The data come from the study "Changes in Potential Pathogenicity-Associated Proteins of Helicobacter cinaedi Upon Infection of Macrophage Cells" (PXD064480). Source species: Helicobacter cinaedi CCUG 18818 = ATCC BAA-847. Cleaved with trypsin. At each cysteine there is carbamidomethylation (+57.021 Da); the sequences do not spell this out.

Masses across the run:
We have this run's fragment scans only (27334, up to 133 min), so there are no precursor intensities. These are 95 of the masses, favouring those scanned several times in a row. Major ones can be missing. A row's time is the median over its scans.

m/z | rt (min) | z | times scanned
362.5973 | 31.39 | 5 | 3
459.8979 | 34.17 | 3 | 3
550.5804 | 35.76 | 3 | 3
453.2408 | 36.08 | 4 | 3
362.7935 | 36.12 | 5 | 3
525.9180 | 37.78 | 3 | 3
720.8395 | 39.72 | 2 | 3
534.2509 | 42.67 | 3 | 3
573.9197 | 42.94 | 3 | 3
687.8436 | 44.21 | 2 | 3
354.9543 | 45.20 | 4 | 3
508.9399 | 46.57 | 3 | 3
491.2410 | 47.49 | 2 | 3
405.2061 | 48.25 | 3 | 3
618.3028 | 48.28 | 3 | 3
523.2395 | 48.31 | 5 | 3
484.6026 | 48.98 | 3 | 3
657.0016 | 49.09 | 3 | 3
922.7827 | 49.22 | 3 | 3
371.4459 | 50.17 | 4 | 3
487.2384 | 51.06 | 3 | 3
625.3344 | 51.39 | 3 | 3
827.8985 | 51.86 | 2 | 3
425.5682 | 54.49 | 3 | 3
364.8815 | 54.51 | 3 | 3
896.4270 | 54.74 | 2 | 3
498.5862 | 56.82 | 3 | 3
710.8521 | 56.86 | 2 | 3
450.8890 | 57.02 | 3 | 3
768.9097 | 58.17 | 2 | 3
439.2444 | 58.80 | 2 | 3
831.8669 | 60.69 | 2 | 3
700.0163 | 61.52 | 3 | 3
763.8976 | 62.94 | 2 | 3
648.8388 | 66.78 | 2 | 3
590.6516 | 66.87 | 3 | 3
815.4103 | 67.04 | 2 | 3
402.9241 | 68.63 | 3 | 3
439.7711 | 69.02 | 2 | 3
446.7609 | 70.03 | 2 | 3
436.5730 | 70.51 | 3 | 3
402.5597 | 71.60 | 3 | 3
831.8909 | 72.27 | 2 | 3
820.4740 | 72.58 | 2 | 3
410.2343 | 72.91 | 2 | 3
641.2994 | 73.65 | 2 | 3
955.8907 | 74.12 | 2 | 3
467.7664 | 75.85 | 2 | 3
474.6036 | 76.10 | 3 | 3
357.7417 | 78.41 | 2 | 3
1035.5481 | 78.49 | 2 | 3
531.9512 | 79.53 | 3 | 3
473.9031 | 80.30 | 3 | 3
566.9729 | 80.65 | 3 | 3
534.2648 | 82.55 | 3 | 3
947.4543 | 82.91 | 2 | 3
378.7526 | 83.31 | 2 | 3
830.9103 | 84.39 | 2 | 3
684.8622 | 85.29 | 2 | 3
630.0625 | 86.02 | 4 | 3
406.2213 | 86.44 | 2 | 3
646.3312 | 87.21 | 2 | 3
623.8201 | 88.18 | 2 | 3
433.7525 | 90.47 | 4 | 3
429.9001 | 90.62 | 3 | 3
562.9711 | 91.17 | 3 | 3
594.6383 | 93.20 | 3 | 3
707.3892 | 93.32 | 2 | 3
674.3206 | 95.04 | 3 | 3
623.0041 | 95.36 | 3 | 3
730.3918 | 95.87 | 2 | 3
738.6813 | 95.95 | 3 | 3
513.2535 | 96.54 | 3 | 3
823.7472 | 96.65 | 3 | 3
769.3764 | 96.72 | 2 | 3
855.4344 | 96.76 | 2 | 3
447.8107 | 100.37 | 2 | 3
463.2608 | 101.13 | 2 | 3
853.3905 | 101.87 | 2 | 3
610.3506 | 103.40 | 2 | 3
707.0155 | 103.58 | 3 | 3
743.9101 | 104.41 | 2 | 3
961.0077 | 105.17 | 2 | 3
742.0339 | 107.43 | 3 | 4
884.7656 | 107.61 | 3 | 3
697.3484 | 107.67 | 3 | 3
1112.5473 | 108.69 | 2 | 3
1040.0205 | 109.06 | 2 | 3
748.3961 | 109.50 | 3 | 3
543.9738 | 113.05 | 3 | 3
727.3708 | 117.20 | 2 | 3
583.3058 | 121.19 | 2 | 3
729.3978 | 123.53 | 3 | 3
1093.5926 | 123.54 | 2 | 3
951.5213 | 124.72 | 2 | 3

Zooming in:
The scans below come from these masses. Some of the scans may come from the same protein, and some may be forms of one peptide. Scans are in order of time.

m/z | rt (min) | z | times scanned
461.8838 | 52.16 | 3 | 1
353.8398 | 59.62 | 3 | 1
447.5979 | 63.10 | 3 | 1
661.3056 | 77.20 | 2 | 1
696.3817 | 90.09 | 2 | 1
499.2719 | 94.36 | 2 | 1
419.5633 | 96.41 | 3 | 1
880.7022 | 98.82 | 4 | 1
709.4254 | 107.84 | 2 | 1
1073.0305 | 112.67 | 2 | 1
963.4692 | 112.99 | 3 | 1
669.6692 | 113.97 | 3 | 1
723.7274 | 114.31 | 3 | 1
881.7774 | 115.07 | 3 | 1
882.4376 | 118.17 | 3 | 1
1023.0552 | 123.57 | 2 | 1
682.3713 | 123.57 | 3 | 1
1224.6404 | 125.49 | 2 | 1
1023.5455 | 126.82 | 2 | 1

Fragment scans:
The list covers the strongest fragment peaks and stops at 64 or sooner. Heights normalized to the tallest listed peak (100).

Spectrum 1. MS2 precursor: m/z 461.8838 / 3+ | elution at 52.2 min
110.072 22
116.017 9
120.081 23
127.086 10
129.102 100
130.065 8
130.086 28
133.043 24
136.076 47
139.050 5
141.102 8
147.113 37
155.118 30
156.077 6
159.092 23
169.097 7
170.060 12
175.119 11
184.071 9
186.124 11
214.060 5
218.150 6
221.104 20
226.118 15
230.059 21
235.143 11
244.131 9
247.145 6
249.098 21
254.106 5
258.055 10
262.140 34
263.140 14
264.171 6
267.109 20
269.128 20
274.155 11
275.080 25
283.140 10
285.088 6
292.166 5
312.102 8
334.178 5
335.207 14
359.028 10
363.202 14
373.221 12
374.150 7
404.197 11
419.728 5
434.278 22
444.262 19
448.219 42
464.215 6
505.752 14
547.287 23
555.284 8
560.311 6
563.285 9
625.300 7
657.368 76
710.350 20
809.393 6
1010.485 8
Interpretation: CNVGDKYVWDK [0.99]
Protein: Phosphoglucosamine mutase (glmM, A0AAI8MN25)
Interpreted peaks: 129.10 (y1-H2O+) | 130.09 (y1-NH3+) | 133.04 (a1+) | 136.08 (Y immonium) | 147.11 (y1+) | 159.09 (W immonium) | 244.13 (y2-H2O+) | 258.06 (b2-NH3+) | 262.14 (y2+) | 275.08 (b2+) | 374.15 (b3+) | 419.73 (y6++) | 448.22 (y3+) | 464.22 (internal-GDKY) | 505.75 (y8++) | 547.29 (y4+) | 555.28 (y9++) | 710.35 (y5+) | 1010.49 (y8+)

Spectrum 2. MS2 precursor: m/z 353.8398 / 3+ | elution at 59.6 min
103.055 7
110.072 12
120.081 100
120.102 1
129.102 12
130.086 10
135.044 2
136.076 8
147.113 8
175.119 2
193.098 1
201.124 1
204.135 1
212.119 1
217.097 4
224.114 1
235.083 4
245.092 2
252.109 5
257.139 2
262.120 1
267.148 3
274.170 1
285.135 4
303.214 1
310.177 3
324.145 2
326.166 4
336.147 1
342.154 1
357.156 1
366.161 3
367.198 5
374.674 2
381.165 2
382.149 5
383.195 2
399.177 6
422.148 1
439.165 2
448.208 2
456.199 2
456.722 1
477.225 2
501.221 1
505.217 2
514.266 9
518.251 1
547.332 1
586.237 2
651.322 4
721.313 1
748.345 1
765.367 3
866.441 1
Interpretation: FFNHFGYK [0.99]
Protein: Phosphoglucosamine mutase (glmM, A0AAI8MN25)
Interpreted peaks: 110.07 (H immonium) | 120.08 (F immonium) | 129.10 (y1-H2O+) | 130.09 (y1-NH3+) | 136.08 (Y immonium) | 147.11 (y1+) | 224.11 (internal-NH-CO) | 252.11 (internal-NH) | 257.14 (internal-HF-CO) | 262.12 (internal-FN) | 267.15 (a2+) | 285.14 (internal-HF) | 310.18 (y2+) | 326.17 (y5++) | 342.15 (internal-HFG) | 367.20 (y3+) | 374.67 (y6-NH3++) | 399.18 (internal-FNH) | 448.21 (y7-NH3++) | 456.20 (internal-NHFG) | 456.72 (y7++) | 505.22 (internal-HFGY) | 514.27 (y4+) | 651.32 (y5+) | 748.35 (y6-NH3+) | 765.37 (y6+)

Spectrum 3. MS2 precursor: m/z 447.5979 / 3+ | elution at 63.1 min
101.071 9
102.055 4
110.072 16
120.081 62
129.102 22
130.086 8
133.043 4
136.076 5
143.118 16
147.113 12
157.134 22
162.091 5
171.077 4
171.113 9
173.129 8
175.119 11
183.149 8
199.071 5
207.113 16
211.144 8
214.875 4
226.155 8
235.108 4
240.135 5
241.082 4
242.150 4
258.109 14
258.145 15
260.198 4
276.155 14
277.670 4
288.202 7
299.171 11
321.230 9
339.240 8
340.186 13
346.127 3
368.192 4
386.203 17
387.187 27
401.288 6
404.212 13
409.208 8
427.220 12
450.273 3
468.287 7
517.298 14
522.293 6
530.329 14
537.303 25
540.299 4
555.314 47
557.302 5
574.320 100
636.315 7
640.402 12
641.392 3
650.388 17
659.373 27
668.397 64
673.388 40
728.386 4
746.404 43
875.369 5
Interpretation: KPLESIVGLQEK [0.99]
Protein: Phosphoglucosamine mutase (glmM, A0AAI8MN25)
Interpreted peaks: 101.07 (Q immonium) | 102.06 (E immonium) | 129.10 (y1-H2O+) | 130.09 (y1-NH3+) | 143.12 (internal-GL-CO) | 147.11 (y1+) | 171.11 (internal-GL) | 183.15 (internal-PL-CO) | 211.14 (internal-PL) | 226.16 (b2+) | 242.15 (internal-LQ) | 258.11 (internal-QE) | 258.15 (y2-H2O+) | 276.16 (y2+) | 299.17 (internal-GLQ) | 321.23 (b3-H2O+) | 339.24 (b3+) | 340.19 (internal-PLE) | 386.20 (y3-H2O+) | 387.19 (y3-NH3+) | 404.21 (y3+) | 427.22 (internal-PLES) | 450.27 (b4-H2O+) | 468.29 (b4+) | 517.30 (y4+) | 537.30 (b5-H2O+) | 540.30 (internal-PLESI) | 555.31 (b5+) | 574.32 (y5+) | 640.40 (a6+) | 650.39 (b6-H2O+) | 668.40 (b6+) | 673.39 (y6+)

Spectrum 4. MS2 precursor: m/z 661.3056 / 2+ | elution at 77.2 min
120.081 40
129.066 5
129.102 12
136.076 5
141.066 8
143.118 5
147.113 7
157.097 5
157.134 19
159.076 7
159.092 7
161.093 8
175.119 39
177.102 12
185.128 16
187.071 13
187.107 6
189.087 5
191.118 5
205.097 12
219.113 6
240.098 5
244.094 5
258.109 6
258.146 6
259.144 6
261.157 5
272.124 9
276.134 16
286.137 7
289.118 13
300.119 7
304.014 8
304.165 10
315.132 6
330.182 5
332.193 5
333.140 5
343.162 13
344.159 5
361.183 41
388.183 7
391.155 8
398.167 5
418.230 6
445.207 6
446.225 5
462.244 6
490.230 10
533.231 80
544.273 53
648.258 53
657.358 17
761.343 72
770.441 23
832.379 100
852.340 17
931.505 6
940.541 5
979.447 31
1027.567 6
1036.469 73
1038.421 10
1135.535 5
Interpretation: ADVGFALDGDADR [0.99]
Protein: Phosphoglucosamine mutase (glmM, A0AAI8MN25)
Interpreted peaks: 120.08 (F immonium) | 129.10 (internal-VG-CO) | 157.10 (internal-VG) | 157.13 (internal-AL-CO) | 159.08 (a2+) | 175.12 (y1+) | 177.10 (internal-GF-CO) | 185.13 (internal-AL) | 187.07 (b2+) | 191.12 (internal-FA-CO) | 205.10 (internal-GF) | 219.11 (internal-FA) | 244.09 (internal-GDA) | 258.15 (a3+) | 272.12 (internal-DVG) | 276.13 (internal-GFA) | 286.14 (b3+) | 304.17 (internal-VGF) | 343.16 (b4+) | 344.16 (y3-NH3+) | 361.18 (y3+) | 490.23 (b5+) | 533.23 (y5+) | 648.26 (y6+) | 761.34 (y7+) | 832.38 (y8+) | 979.45 (y9+) | 1036.47 (y10+) | 1135.54 (y11+)

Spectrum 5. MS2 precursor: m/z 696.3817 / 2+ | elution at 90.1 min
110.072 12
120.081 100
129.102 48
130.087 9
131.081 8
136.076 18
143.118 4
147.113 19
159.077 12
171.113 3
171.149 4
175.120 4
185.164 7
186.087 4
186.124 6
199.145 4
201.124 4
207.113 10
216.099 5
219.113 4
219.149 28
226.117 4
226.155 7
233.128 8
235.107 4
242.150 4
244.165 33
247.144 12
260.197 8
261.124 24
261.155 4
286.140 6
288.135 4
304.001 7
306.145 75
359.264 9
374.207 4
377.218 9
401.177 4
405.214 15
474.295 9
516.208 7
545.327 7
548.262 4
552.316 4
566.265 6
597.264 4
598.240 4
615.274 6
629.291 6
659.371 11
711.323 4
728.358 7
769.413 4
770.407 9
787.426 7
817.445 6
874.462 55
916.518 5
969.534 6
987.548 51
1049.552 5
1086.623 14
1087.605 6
Interpretation: SAFVLSQNADVLK [0.99]
Protein: Single-stranded-DNA-specific exonuclease RecJ (recJ, A0AAI8ML44)
Interpreted peaks: 120.08 (F immonium) | 129.10 (y1-H2O+) | 130.09 (y1-NH3+) | 131.08 (a2+) | 147.11 (y1+) | 159.08 (b2+) | 186.09 (internal-NA) | 201.12 (internal-LS) | 216.10 (internal-SQ) | 219.11 (internal-AF) | 219.15 (internal-FV-CO) | 247.14 (internal-FV) | 260.20 (y2+) | 286.14 (internal-ADV) | 288.14 (b3-H2O+) | 306.15 (b3+) | 359.26 (y3+) | 377.22 (a4+) | 401.18 (internal-SQNA) | 405.21 (b4+) | 474.30 (y4+) | 545.33 (y5+) | 659.37 (y6+) | 769.41 (y7-H2O+) | 770.41 (y7-NH3+) | 787.43 (y7+) | 874.46 (y8+) | 969.53 (y9-H2O+) | 987.55 (y9+) | 1086.62 (y10+)

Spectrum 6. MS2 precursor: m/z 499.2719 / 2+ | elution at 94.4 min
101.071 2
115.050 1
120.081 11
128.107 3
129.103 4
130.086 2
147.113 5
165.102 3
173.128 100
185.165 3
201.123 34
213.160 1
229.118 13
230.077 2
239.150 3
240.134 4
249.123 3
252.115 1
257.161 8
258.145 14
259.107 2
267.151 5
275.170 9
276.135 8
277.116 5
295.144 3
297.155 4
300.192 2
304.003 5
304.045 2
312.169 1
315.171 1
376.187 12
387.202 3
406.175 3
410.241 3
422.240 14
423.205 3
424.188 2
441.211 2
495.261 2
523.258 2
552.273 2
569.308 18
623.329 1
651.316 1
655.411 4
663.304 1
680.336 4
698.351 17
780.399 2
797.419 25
Interpretation: SLVEFFQK [0.70]; else SIVEFFQK [0.30]
Mass alone cannot separate the I and L versions.
Protein: Phosphoglucosamine mutase (glmM, A0AAI8MN25)
Interpreted peaks, taking the likeliest candidate: 101.07 (Q immonium) | 120.08 (F immonium) | 129.10 (y1-H2O+) | 130.09 (y1-NH3+) | 147.11 (y1+) | 173.13 (a2+) | 185.17 (internal-LV-CO) | 201.12 (b2+) | 213.16 (internal-LV) | 229.12 (internal-VE) | 257.16 (y2-H2O+) | 258.15 (y2-NH3+) | 267.15 (internal-FF-CO) | 275.17 (y2+) | 276.14 (internal-FQ) | 295.14 (internal-FF) | 300.19 (b3+) | 376.19 (internal-VEF) | 406.18 (internal-EFF-H2O) | 422.24 (y3+) | 423.21 (internal-FFQ) | 424.19 (internal-EFF) | 523.26 (internal-VEFF) | 569.31 (y4+) | 680.34 (y5-H2O+) | 698.35 (y5+) | 780.40 (y6-NH3+) | 797.42 (y6+)

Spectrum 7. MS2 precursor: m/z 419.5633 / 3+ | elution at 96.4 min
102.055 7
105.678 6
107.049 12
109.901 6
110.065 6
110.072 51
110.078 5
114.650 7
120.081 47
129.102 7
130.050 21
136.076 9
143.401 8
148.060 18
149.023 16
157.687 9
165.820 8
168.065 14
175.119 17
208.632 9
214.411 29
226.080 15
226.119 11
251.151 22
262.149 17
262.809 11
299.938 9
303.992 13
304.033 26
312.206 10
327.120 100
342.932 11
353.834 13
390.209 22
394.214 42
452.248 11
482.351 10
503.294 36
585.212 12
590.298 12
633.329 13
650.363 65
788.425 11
Interpretation: QDILHFLQSR [0.99]
Protein: Single-stranded-DNA-specific exonuclease RecJ (recJ, A0AAI8ML44)
Interpreted peaks: 110.07 (H immonium) | 120.08 (F immonium) | 175.12 (y1+) | 226.08 (b2-H2O+) | 251.15 (internal-LH) | 262.15 (y2+) | 390.21 (y3+) | 394.21 (y6++) | 452.25 (b4-H2O+) | 503.29 (y4+) | 590.30 (b5-NH3+) | 650.36 (y5+)

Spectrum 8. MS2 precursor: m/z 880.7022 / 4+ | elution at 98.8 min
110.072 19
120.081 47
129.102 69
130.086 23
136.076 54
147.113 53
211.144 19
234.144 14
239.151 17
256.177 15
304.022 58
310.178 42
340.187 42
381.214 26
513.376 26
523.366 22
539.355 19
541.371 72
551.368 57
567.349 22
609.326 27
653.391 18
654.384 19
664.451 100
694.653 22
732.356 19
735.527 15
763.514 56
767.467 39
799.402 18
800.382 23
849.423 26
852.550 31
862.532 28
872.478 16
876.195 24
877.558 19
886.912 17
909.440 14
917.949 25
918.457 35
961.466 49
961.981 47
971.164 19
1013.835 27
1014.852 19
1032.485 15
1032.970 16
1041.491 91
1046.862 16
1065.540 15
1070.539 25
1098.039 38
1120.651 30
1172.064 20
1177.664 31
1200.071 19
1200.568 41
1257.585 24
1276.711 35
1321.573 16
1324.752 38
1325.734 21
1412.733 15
Interpretation: unidentified

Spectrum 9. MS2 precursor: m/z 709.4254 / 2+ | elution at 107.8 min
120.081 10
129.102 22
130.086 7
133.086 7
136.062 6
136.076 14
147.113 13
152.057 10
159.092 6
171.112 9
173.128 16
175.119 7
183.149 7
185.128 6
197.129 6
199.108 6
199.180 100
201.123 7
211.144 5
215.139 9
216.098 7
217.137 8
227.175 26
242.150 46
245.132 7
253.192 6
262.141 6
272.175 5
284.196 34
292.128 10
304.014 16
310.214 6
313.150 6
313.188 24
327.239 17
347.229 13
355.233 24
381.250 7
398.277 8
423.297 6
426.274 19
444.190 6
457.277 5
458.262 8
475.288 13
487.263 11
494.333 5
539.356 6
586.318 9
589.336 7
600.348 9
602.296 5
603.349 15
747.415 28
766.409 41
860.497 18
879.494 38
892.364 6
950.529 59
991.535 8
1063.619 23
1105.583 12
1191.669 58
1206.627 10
Interpretation: LIGALALYQQSIK [0.99]
Protein: Phosphoglucosamine mutase (glmM, A0AAI8MN25)
Interpreted peaks: 129.10 (y1-H2O+) | 130.09 (y1-NH3+) | 136.08 (Y immonium) | 147.11 (y1+) | 171.11 (internal-IG) | 173.13 (internal-SI-CO) | 185.13 (internal-AL) | 199.18 (a2+) | 201.12 (internal-SI) | 216.10 (internal-QS) | 227.18 (b2+) | 242.15 (internal-IGA) | 284.20 (b3+) | 292.13 (internal-YQ) | 313.19 (internal-GALA) | 327.24 (a4+) | 347.23 (y3+) | 355.23 (b4+) | 457.28 (y4-H2O+) | 458.26 (y4-NH3+) | 475.29 (y4+) | 539.36 (b6+) | 586.32 (y5-NH3+) | 603.35 (y5+) | 766.41 (y6+) | 879.49 (y7+) | 950.53 (y8+) | 1063.62 (y9+) | 1191.67 (y11+)

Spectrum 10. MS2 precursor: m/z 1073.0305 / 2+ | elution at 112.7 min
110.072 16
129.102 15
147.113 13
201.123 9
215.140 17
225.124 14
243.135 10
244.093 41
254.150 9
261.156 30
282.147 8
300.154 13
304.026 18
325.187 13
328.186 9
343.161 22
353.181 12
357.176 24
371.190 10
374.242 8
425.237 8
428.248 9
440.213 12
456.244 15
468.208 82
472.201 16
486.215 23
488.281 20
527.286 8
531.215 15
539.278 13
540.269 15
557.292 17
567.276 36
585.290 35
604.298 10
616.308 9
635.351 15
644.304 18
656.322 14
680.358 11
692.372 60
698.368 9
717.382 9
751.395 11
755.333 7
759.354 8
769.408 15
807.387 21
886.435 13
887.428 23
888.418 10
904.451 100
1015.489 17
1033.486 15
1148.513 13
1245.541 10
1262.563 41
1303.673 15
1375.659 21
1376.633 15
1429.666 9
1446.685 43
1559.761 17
Interpretation: ELGADVIAINDEPN[Deamidated]GFNINK picked at isotope +1 [0.90]
Protein: Phosphoglucosamine mutase (glmM, A0AAI8MN25)
Interpreted peaks: 129.10 (y1-H2O+) | 147.11 (y1+) | 215.14 (a2+) | 225.12 (b2-H2O+) | 243.14 (b2+) | 244.09 (internal-GAD) | 261.16 (y2+) | 282.15 (b3-H2O+) | 300.15 (b3+) | 328.19 (internal-DVI) | 343.16 (internal-IND) | 353.18 (b4-H2O+) | 357.18 (internal-LGAD) | 371.19 (b4+) | 374.24 (y3+) | 468.21 (b5-H2O+) | 472.20 (internal-INDE) | 486.22 (b5+) | 488.28 (y4+) | 531.22 (internal-PN[Deamidated]GFN) | 557.29 (a6+) | 567.28 (b6-H2O+) | 585.29 (b6+) | 635.35 (y5+) | 644.30 (internal-PN[Deamidated]GFNI) | 680.36 (b7-H2O+) | 692.37 (y6+) | 698.37 (b7+) | 751.40 (b8-H2O+) | 769.41 (b8+) | 807.39 (y7+) | 887.43 (y16++) | 904.45 (y8+) | 1015.49 (y9-H2O+) | 1033.49 (y9+) | 1148.51 (y10+) | 1245.54 (y11-NH3+) | 1262.56 (y11+) | 1375.66 (y12+) | 1429.67 (y13-NH3+) | 1446.69 (y13+) | 1559.76 (y14+)

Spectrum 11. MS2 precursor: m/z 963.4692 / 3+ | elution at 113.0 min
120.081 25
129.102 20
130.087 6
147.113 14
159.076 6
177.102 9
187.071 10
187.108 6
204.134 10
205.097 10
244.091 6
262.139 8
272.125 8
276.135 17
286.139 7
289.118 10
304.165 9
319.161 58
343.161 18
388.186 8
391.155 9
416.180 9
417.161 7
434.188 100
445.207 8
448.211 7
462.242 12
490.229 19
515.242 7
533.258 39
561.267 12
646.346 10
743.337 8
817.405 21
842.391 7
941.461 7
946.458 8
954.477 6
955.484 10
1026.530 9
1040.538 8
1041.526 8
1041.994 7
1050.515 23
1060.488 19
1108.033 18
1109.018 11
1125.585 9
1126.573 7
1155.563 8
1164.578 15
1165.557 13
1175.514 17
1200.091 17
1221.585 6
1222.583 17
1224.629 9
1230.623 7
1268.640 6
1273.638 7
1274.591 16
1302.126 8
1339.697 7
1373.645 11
Relative to scan 4, the neutral mass is about 1566.79 Da heavier. Recurring here: scan 4's b2+, b3+, b4+ and b5+.
Interpretation: ADVGFALDGDADRLVVVDNEGNIVN[Deamidated]GDK [0.99]
Protein: Phosphoglucosamine mutase (glmM, A0AAI8MN25)
Interpreted peaks: 120.08 (F immonium) | 129.10 (y1-H2O+) | 130.09 (y1-NH3+) | 147.11 (y1+) | 159.08 (a2+) | 177.10 (internal-GF-CO) | 187.07 (b2+) | 205.10 (internal-GF) | 244.09 (internal-NE) | 262.14 (y2+) | 272.13 (internal-DVG) | 276.14 (internal-GFA) | 286.14 (b3+) | 304.17 (internal-VGF) | 319.16 (y3+) | 343.16 (b4+) | 416.18 (y4-H2O+) | 417.16 (y4-NH3+) | 434.19 (y4+) | 490.23 (b5+) | 515.24 (y5-H2O+) | 533.26 (y5+) | 561.27 (b6+) | 646.35 (y6+) | 817.41 (y8+) | 946.46 (y9+) | 955.48 (y18-H2O++) | 1041.99 (y20-NH3++) | 1050.52 (y20++) | 1060.49 (y10+) | 1108.03 (y21++) | 1155.56 (y22-H2O++) | 1164.58 (y22++) | 1175.51 (y11+) | 1200.09 (y23++) | 1273.64 (y24++) | 1274.59 (y12+) | 1302.13 (y25++) | 1373.65 (y13+)

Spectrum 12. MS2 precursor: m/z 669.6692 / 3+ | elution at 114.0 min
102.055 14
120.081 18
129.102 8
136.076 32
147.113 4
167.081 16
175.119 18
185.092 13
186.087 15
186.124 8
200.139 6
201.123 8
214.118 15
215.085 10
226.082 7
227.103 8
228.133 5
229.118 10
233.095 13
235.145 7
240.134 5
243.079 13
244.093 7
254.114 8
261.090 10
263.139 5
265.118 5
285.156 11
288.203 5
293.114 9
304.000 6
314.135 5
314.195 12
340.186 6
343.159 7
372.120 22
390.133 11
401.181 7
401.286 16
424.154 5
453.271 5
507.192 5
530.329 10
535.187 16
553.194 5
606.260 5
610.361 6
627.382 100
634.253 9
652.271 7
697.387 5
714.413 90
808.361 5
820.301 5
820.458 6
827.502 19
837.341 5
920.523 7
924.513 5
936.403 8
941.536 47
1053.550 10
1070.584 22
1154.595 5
Interpretation: unidentified

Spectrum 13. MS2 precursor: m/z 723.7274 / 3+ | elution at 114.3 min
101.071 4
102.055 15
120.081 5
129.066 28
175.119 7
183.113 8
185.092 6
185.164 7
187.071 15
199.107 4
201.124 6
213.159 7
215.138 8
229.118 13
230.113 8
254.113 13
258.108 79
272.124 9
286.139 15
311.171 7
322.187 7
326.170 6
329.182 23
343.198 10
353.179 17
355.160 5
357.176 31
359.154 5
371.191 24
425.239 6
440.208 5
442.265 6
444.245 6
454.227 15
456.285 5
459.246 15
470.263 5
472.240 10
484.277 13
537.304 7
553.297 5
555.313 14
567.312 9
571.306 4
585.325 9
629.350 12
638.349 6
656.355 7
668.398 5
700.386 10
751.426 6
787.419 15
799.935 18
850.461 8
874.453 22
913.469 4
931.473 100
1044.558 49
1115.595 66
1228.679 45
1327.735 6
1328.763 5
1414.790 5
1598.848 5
Interpretation: AGEVITPSSVIALGSSAGIHFR [0.99]
Protein: Phosphoglucosamine mutase (glmM, A0AAI8MN25)
Interpreted peaks: 101.07 (a2+) | 102.06 (E immonium) | 120.08 (F immonium) | 129.07 (b2+) | 175.12 (y1+) | 185.09 (internal-PS) | 185.16 (internal-VI-CO) | 187.07 (internal-GE) | 199.11 (internal-TP) | 201.12 (internal-EV-CO) | 213.16 (internal-VI) | 215.14 (internal-IT) | 229.12 (internal-EV) | 230.11 (a3+) | 254.11 (internal-PSS-H2O) | 258.11 (b3+) | 272.12 (internal-PSS) | 286.14 (internal-GEV) | 322.19 (y2+) | 329.18 (a4+) | 357.18 (b4+) | 371.19 (internal-PSSV) | 442.27 (a5+) | 459.25 (y3+) | 470.26 (b5+) | 484.28 (internal-PSSVI) | 553.30 (b6-H2O+) | 555.31 (internal-PSSVIA) | 571.31 (b6+) | 629.35 (y5+) | 700.39 (y6+) | 787.42 (y7+) | 799.94 (y16++) | 850.46 (y17++) | 874.45 (y8+) | 913.47 (y9-H2O+) | 931.47 (y9+) | 1044.56 (y10+) | 1115.60 (y11+) | 1228.68 (y12+) | 1327.74 (y13+) | 1414.79 (y14+)

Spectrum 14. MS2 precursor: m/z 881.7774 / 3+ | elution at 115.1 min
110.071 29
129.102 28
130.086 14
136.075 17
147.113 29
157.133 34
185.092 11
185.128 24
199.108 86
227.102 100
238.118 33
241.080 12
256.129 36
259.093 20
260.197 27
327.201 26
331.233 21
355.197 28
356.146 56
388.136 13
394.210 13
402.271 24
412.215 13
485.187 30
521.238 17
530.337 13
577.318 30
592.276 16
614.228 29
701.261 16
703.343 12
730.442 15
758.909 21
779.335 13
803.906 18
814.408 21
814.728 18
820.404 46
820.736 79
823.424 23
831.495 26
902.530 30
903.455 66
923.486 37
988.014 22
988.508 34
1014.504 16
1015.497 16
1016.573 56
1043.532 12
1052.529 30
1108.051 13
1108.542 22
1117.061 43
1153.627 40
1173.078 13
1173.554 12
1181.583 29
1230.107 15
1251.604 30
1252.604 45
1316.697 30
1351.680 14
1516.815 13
Interpretation: IAPEEEESIESLYHNATSLQAALK [0.99]
Protein: Phosphoglucosamine mutase (glmM, A0AAI8MN25)
Interpreted peaks: 110.07 (H immonium) | 129.10 (y1-H2O+) | 130.09 (y1-NH3+) | 136.08 (Y immonium) | 147.11 (y1+) | 157.13 (a2+) | 185.13 (b2+) | 199.11 (internal-PE-CO) | 227.10 (internal-PE) | 241.08 (internal-EE-H2O) | 259.09 (internal-EE) | 260.20 (y2+) | 331.23 (y3+) | 356.15 (internal-PEE) | 388.14 (internal-EEE) | 402.27 (y4+) | 485.19 (internal-PEEE) | 577.32 (y11++) | 614.23 (internal-PEEEE) | 701.26 (internal-PEEEES) | 730.44 (y7+) | 758.91 (y14++) | 820.40 (y22+++) | 820.74 (y22+++ isotope) | 823.42 (y15++) | 831.50 (y8+) | 902.53 (y9+) | 923.49 (y17++) | 988.01 (y18++) | 988.51 (y18++ isotope) | 1016.57 (y10+) | 1043.53 (y19-H2O++) | 1052.53 (y19++) | 1108.05 (y20-H2O++) | 1108.54 (y20-NH3++) | 1117.06 (y20++) | 1153.63 (y11+) | 1181.58 (y21++) | 1230.11 (y22++) | 1316.70 (y12+) | 1516.82 (y14+)

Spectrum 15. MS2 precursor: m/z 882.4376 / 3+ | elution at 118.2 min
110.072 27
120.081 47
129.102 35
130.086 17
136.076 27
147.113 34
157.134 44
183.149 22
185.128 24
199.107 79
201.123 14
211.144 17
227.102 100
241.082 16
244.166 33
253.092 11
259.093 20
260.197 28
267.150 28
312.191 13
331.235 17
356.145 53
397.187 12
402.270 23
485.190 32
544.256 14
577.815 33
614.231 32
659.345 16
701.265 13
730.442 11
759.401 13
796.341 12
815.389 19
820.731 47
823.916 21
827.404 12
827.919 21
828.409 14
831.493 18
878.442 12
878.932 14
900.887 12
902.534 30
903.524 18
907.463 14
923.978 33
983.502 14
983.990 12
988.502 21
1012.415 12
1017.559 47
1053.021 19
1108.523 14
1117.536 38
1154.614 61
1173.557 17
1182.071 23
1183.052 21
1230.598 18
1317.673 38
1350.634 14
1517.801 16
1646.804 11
Interpretation: IAPEEEESIESLYHN[Deamidated]ATSLQAALK picked at isotope +1 [0.90]
Protein: Phosphoglucosamine mutase (glmM, A0AAI8MN25)
Interpreted peaks: 110.07 (H immonium) | 129.10 (y1-H2O+) | 130.09 (y1-NH3+) | 136.08 (Y immonium) | 147.11 (y1+) | 157.13 (a2+) | 185.13 (b2+) | 199.11 (internal-PE-CO) | 201.12 (internal-SI) | 227.10 (internal-PE) | 241.08 (internal-EE-H2O) | 253.09 (internal-HN[Deamidated]) | 259.09 (internal-EE) | 260.20 (y2+) | 331.24 (y3+) | 356.15 (internal-PEE) | 402.27 (y4+) | 485.19 (internal-PEEE) | 577.82 (y11++) | 614.23 (internal-PEEEE) | 659.35 (y12++) | 701.27 (internal-PEEEES) | 730.44 (y7+) | 759.40 (y14++) | 820.73 (y22+++) | 823.92 (y15++) | 831.49 (y8+) | 902.53 (y9+) | 923.98 (y17++) | 988.50 (y18++) | 1017.56 (y10+) | 1053.02 (y19++) | 1108.52 (y20-H2O++) | 1117.54 (y20++) | 1154.61 (y11+) | 1173.56 (y21-NH3++) | 1182.07 (y21++) | 1230.60 (y22++) | 1317.67 (y12+) | 1517.80 (y14+)

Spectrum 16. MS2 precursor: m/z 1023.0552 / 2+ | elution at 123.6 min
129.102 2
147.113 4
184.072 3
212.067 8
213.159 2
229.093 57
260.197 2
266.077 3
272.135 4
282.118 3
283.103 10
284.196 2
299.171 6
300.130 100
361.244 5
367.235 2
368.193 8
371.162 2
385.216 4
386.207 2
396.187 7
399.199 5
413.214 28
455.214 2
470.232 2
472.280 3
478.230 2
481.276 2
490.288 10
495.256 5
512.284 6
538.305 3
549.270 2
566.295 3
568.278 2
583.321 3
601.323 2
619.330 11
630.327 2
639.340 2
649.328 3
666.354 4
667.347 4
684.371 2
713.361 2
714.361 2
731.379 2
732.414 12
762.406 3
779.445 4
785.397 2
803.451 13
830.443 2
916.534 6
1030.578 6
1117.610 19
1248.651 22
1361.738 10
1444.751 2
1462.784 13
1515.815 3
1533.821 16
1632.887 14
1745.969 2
Interpretation: NNAIVATLMSNLALEETLK [0.99]
Protein: Phosphoglucosamine mutase (glmM, A0AAI8MN25)
Interpreted peaks: 129.10 (y1-H2O+) | 147.11 (y1+) | 212.07 (b2-NH3+) | 213.16 (internal-IV) | 229.09 (b2+) | 260.20 (y2+) | 272.14 (a3+) | 282.12 (b3-H2O+) | 283.10 (b3-NH3+) | 284.20 (internal-AIV) | 299.17 (internal-NAI) | 300.13 (b3+) | 361.24 (y3+) | 385.22 (a4+) | 396.19 (b4-NH3+) | 413.21 (b4+) | 472.28 (y4-H2O+) | 490.29 (y4+) | 495.26 (b5-NH3+) | 512.28 (b5+) | 566.30 (b6-NH3+) | 583.32 (b6+) | 601.32 (y5-H2O+) | 619.33 (y5+) | 666.35 (b7-H2O+) | 667.35 (b7-NH3+) | 684.37 (b7+) | 732.41 (y6+) | 779.45 (b8-H2O+) | 803.45 (y7+) | 916.53 (y8+) | 1030.58 (y9+) | 1117.61 (y10+) | 1248.65 (y11+) | 1361.74 (y12+) | 1462.78 (y13+) | 1515.82 (y14-H2O+) | 1533.82 (y14+) | 1632.89 (y15+) | 1745.97 (y16+)

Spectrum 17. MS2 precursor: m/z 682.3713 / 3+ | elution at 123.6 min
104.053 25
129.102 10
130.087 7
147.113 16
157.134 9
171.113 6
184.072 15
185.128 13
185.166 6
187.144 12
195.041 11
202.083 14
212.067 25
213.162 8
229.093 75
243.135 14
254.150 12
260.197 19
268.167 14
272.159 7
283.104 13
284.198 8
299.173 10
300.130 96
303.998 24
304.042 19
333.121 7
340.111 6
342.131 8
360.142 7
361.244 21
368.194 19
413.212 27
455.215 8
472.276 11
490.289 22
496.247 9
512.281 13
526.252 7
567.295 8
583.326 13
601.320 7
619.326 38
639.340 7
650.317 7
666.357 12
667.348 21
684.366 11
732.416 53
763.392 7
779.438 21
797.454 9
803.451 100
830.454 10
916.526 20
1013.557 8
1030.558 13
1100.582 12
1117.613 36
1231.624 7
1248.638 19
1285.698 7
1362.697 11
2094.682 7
Same neutral mass as scan 16, at another charge and at about the same time. Shared peaks include that scan's y3+, y4+, y5+, y6+, y7+, y8+, y10+ and y11+.
Interpretation: NNAIVATLMSNLALEETLK [0.99]
Protein: Phosphoglucosamine mutase (glmM, A0AAI8MN25)
Interpreted peaks: 104.05 (M immonium) | 129.10 (y1-H2O+) | 130.09 (y1-NH3+) | 147.11 (y1+) | 157.13 (internal-AI-CO) | 171.11 (internal-VA) | 184.07 (internal-SN-H2O) | 185.13 (internal-AI) | 185.17 (internal-IV-CO) | 202.08 (internal-SN) | 212.07 (b2-NH3+) | 213.16 (internal-IV) | 229.09 (b2+) | 243.14 (internal-LE) | 254.15 (internal-VAT-H2O) | 260.20 (y2+) | 272.16 (internal-VAT) | 283.10 (b3-NH3+) | 284.20 (internal-AIV) | 299.17 (internal-NAI) | 300.13 (b3+) | 333.12 (internal-MSN) | 342.13 (internal-EET-H2O) | 360.14 (internal-EET) | 361.24 (y3+) | 413.21 (b4+) | 472.28 (y4-H2O+) | 490.29 (y4+) | 512.28 (b5+) | 583.33 (b6+) | 601.32 (y5-H2O+) | 619.33 (y5+) | 666.36 (b7-H2O+) | 667.35 (b7-NH3+) | 684.37 (b7+) | 732.42 (y6+) | 779.44 (b8-H2O+) | 797.45 (b8+) | 803.45 (y7+) | 916.53 (y8+) | 1013.56 (y9-NH3+) | 1100.58 (y10-NH3+) | 1117.61 (y10+) | 1231.62 (y11-NH3+) | 1248.64 (y11+)

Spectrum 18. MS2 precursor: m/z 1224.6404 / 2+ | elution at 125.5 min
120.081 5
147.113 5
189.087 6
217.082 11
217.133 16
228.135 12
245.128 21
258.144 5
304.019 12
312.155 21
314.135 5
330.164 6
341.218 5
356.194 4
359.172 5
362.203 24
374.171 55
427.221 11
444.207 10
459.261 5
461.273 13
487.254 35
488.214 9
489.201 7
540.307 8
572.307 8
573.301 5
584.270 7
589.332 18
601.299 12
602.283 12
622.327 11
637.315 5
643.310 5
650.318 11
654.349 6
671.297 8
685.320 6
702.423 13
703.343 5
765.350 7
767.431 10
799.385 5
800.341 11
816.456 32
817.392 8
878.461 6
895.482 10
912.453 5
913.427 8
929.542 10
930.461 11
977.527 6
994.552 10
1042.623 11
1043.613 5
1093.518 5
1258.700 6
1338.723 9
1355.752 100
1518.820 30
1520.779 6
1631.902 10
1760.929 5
Interpretation: DTLNPFELYPSELINLQVSQK [0.99]
Protein: Phosphoglucosamine mutase (glmM, A0AAI8MN25)
Interpreted peaks: 120.08 (F immonium) | 147.11 (y1+) | 189.09 (a2+) | 217.08 (b2+) | 217.13 (internal-PF-CO) | 228.14 (internal-LN) | 245.13 (internal-PF) | 258.14 (y2-NH3+) | 312.16 (b3-H2O+) | 314.14 (internal-PSE) | 330.16 (b3+) | 341.22 (internal-LIN) | 356.19 (internal-NLQ) | 359.17 (internal-NPF) | 362.20 (y3+) | 374.17 (internal-PFE) | 427.22 (internal-PSEL) | 444.21 (b4+) | 461.27 (y4+) | 487.25 (internal-PFEL) | 488.21 (internal-NPFE) | 572.31 (y5-NH3+) | 589.33 (y5+) | 650.32 (internal-PFELY) | 654.35 (internal-PSELIN) | 671.30 (b6-NH3+) | 800.34 (b7-NH3+) | 816.46 (y7+) | 912.45 (b8-H2O+) | 913.43 (b8-NH3+) | 929.54 (y8+) | 930.46 (b8+) | 1042.62 (y9+) | 1093.52 (b9+) | 1258.70 (y11+) | 1338.72 (y12-NH3+) | 1355.75 (y12+) | 1518.82 (y13+) | 1631.90 (y14+) | 1760.93 (y15+)

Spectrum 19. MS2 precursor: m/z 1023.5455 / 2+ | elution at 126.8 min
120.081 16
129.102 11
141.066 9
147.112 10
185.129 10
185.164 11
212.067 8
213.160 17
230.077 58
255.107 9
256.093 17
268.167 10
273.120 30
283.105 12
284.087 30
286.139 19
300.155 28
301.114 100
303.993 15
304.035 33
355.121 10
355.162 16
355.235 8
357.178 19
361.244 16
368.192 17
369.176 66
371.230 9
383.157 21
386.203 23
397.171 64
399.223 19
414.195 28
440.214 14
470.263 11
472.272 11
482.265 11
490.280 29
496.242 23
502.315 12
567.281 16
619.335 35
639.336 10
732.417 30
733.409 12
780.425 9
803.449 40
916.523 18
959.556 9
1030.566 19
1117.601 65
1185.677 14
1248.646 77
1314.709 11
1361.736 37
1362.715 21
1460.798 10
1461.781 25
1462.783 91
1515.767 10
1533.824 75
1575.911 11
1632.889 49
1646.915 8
Relative to scan 16, the neutral mass is about 0.98 Da heavier. The peaks in common include scan 16's y8+, y9+, y10+, y11+, y12+, y13+, y14+ and y15+. Shifted by that mass: scan 16's b2+ to 230.08, b3+ to 301.11, b4+ to 414.20.
Interpretation: NN[Deamidated]AIVATLMSNLALEETLK [0.98]
Protein: Phosphoglucosamine mutase (glmM, A0AAI8MN25)
Interpreted peaks: 129.10 (y1-H2O+) | 147.11 (y1+) | 185.13 (internal-AI) | 185.16 (internal-IV-CO) | 212.07 (b2-H2O+) | 213.16 (internal-IV) | 230.08 (b2+) | 273.12 (a3+) | 283.11 (b3-H2O+) | 284.09 (b3-NH3+) | 300.16 (internal-N[Deamidated]AI) | 301.11 (b3+) | 355.24 (internal-AIVA) | 361.24 (y3+) | 386.20 (a4+) | 397.17 (b4-NH3+) | 399.22 (internal-N[Deamidated]AIV) | 414.20 (b4+) | 472.27 (y4-H2O+) | 490.28 (y4+) | 496.24 (b5-NH3+) | 567.28 (b6-NH3+) | 619.34 (y5+) | 732.42 (y6+) | 780.43 (b8-H2O+) | 803.45 (y7+) | 916.52 (y8+) | 1030.57 (y9+) | 1117.60 (y10+) | 1248.65 (y11+) | 1361.74 (y12+) | 1462.78 (y13+) | 1533.82 (y14+) | 1632.89 (y15+)

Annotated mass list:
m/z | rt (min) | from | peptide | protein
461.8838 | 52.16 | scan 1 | CNVGDKYVWDK | glmM
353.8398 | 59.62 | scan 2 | FFNHFGYK | glmM
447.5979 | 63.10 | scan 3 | KPLESIVGLQEK | glmM
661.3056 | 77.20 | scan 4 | ADVGFALDGDADR | glmM
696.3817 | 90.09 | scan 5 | SAFVLSQNADVLK | recJ
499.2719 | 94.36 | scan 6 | SLVEFFQK (I or L uncertain) | glmM
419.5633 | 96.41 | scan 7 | QDILHFLQSR | recJ
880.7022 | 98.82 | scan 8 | not assigned | -
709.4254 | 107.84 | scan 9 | LIGALALYQQSIK | glmM
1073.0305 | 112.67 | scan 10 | ELGADVIAINDEPN[Deamidated]GFNINK picked at isotope +1 | glmM
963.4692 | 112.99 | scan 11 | ADVGFALDGDADRLVVVDNEGNIVN[Deamidated]GDK | glmM
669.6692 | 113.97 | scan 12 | not assigned | -
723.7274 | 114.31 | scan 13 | AGEVITPSSVIALGSSAGIHFR | glmM
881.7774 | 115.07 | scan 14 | IAPEEEESIESLYHNATSLQAALK | glmM
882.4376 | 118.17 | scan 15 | IAPEEEESIESLYHN[Deamidated]ATSLQAALK picked at isotope +1 | glmM
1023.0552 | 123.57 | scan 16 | NNAIVATLMSNLALEETLK | glmM
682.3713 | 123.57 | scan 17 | NNAIVATLMSNLALEETLK | glmM
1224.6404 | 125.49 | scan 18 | DTLNPFELYPSELINLQVSQK | glmM
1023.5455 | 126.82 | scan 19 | NN[Deamidated]AIVATLMSNLALEETLK | glmM

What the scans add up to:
- Scans 1, 2, 3, 4, 6, 9, 10, 11, 13, 14, 15, 16, 17, 18 and 19: 12 peptides of Phosphoglucosamine mutase (glmM, A0AAI8MN25). These scans cover residues 22-43, 119-150, 206-225, 244-284, 288-306, 315-325, 372-404 and 444-451 of its 453 residues.
- Scans 5 and 7: 2 peptides of Single-stranded-DNA-specific exonuclease RecJ (recJ, A0AAI8ML44). These scans cover residues 12-21 and 350-362 of its 530 residues.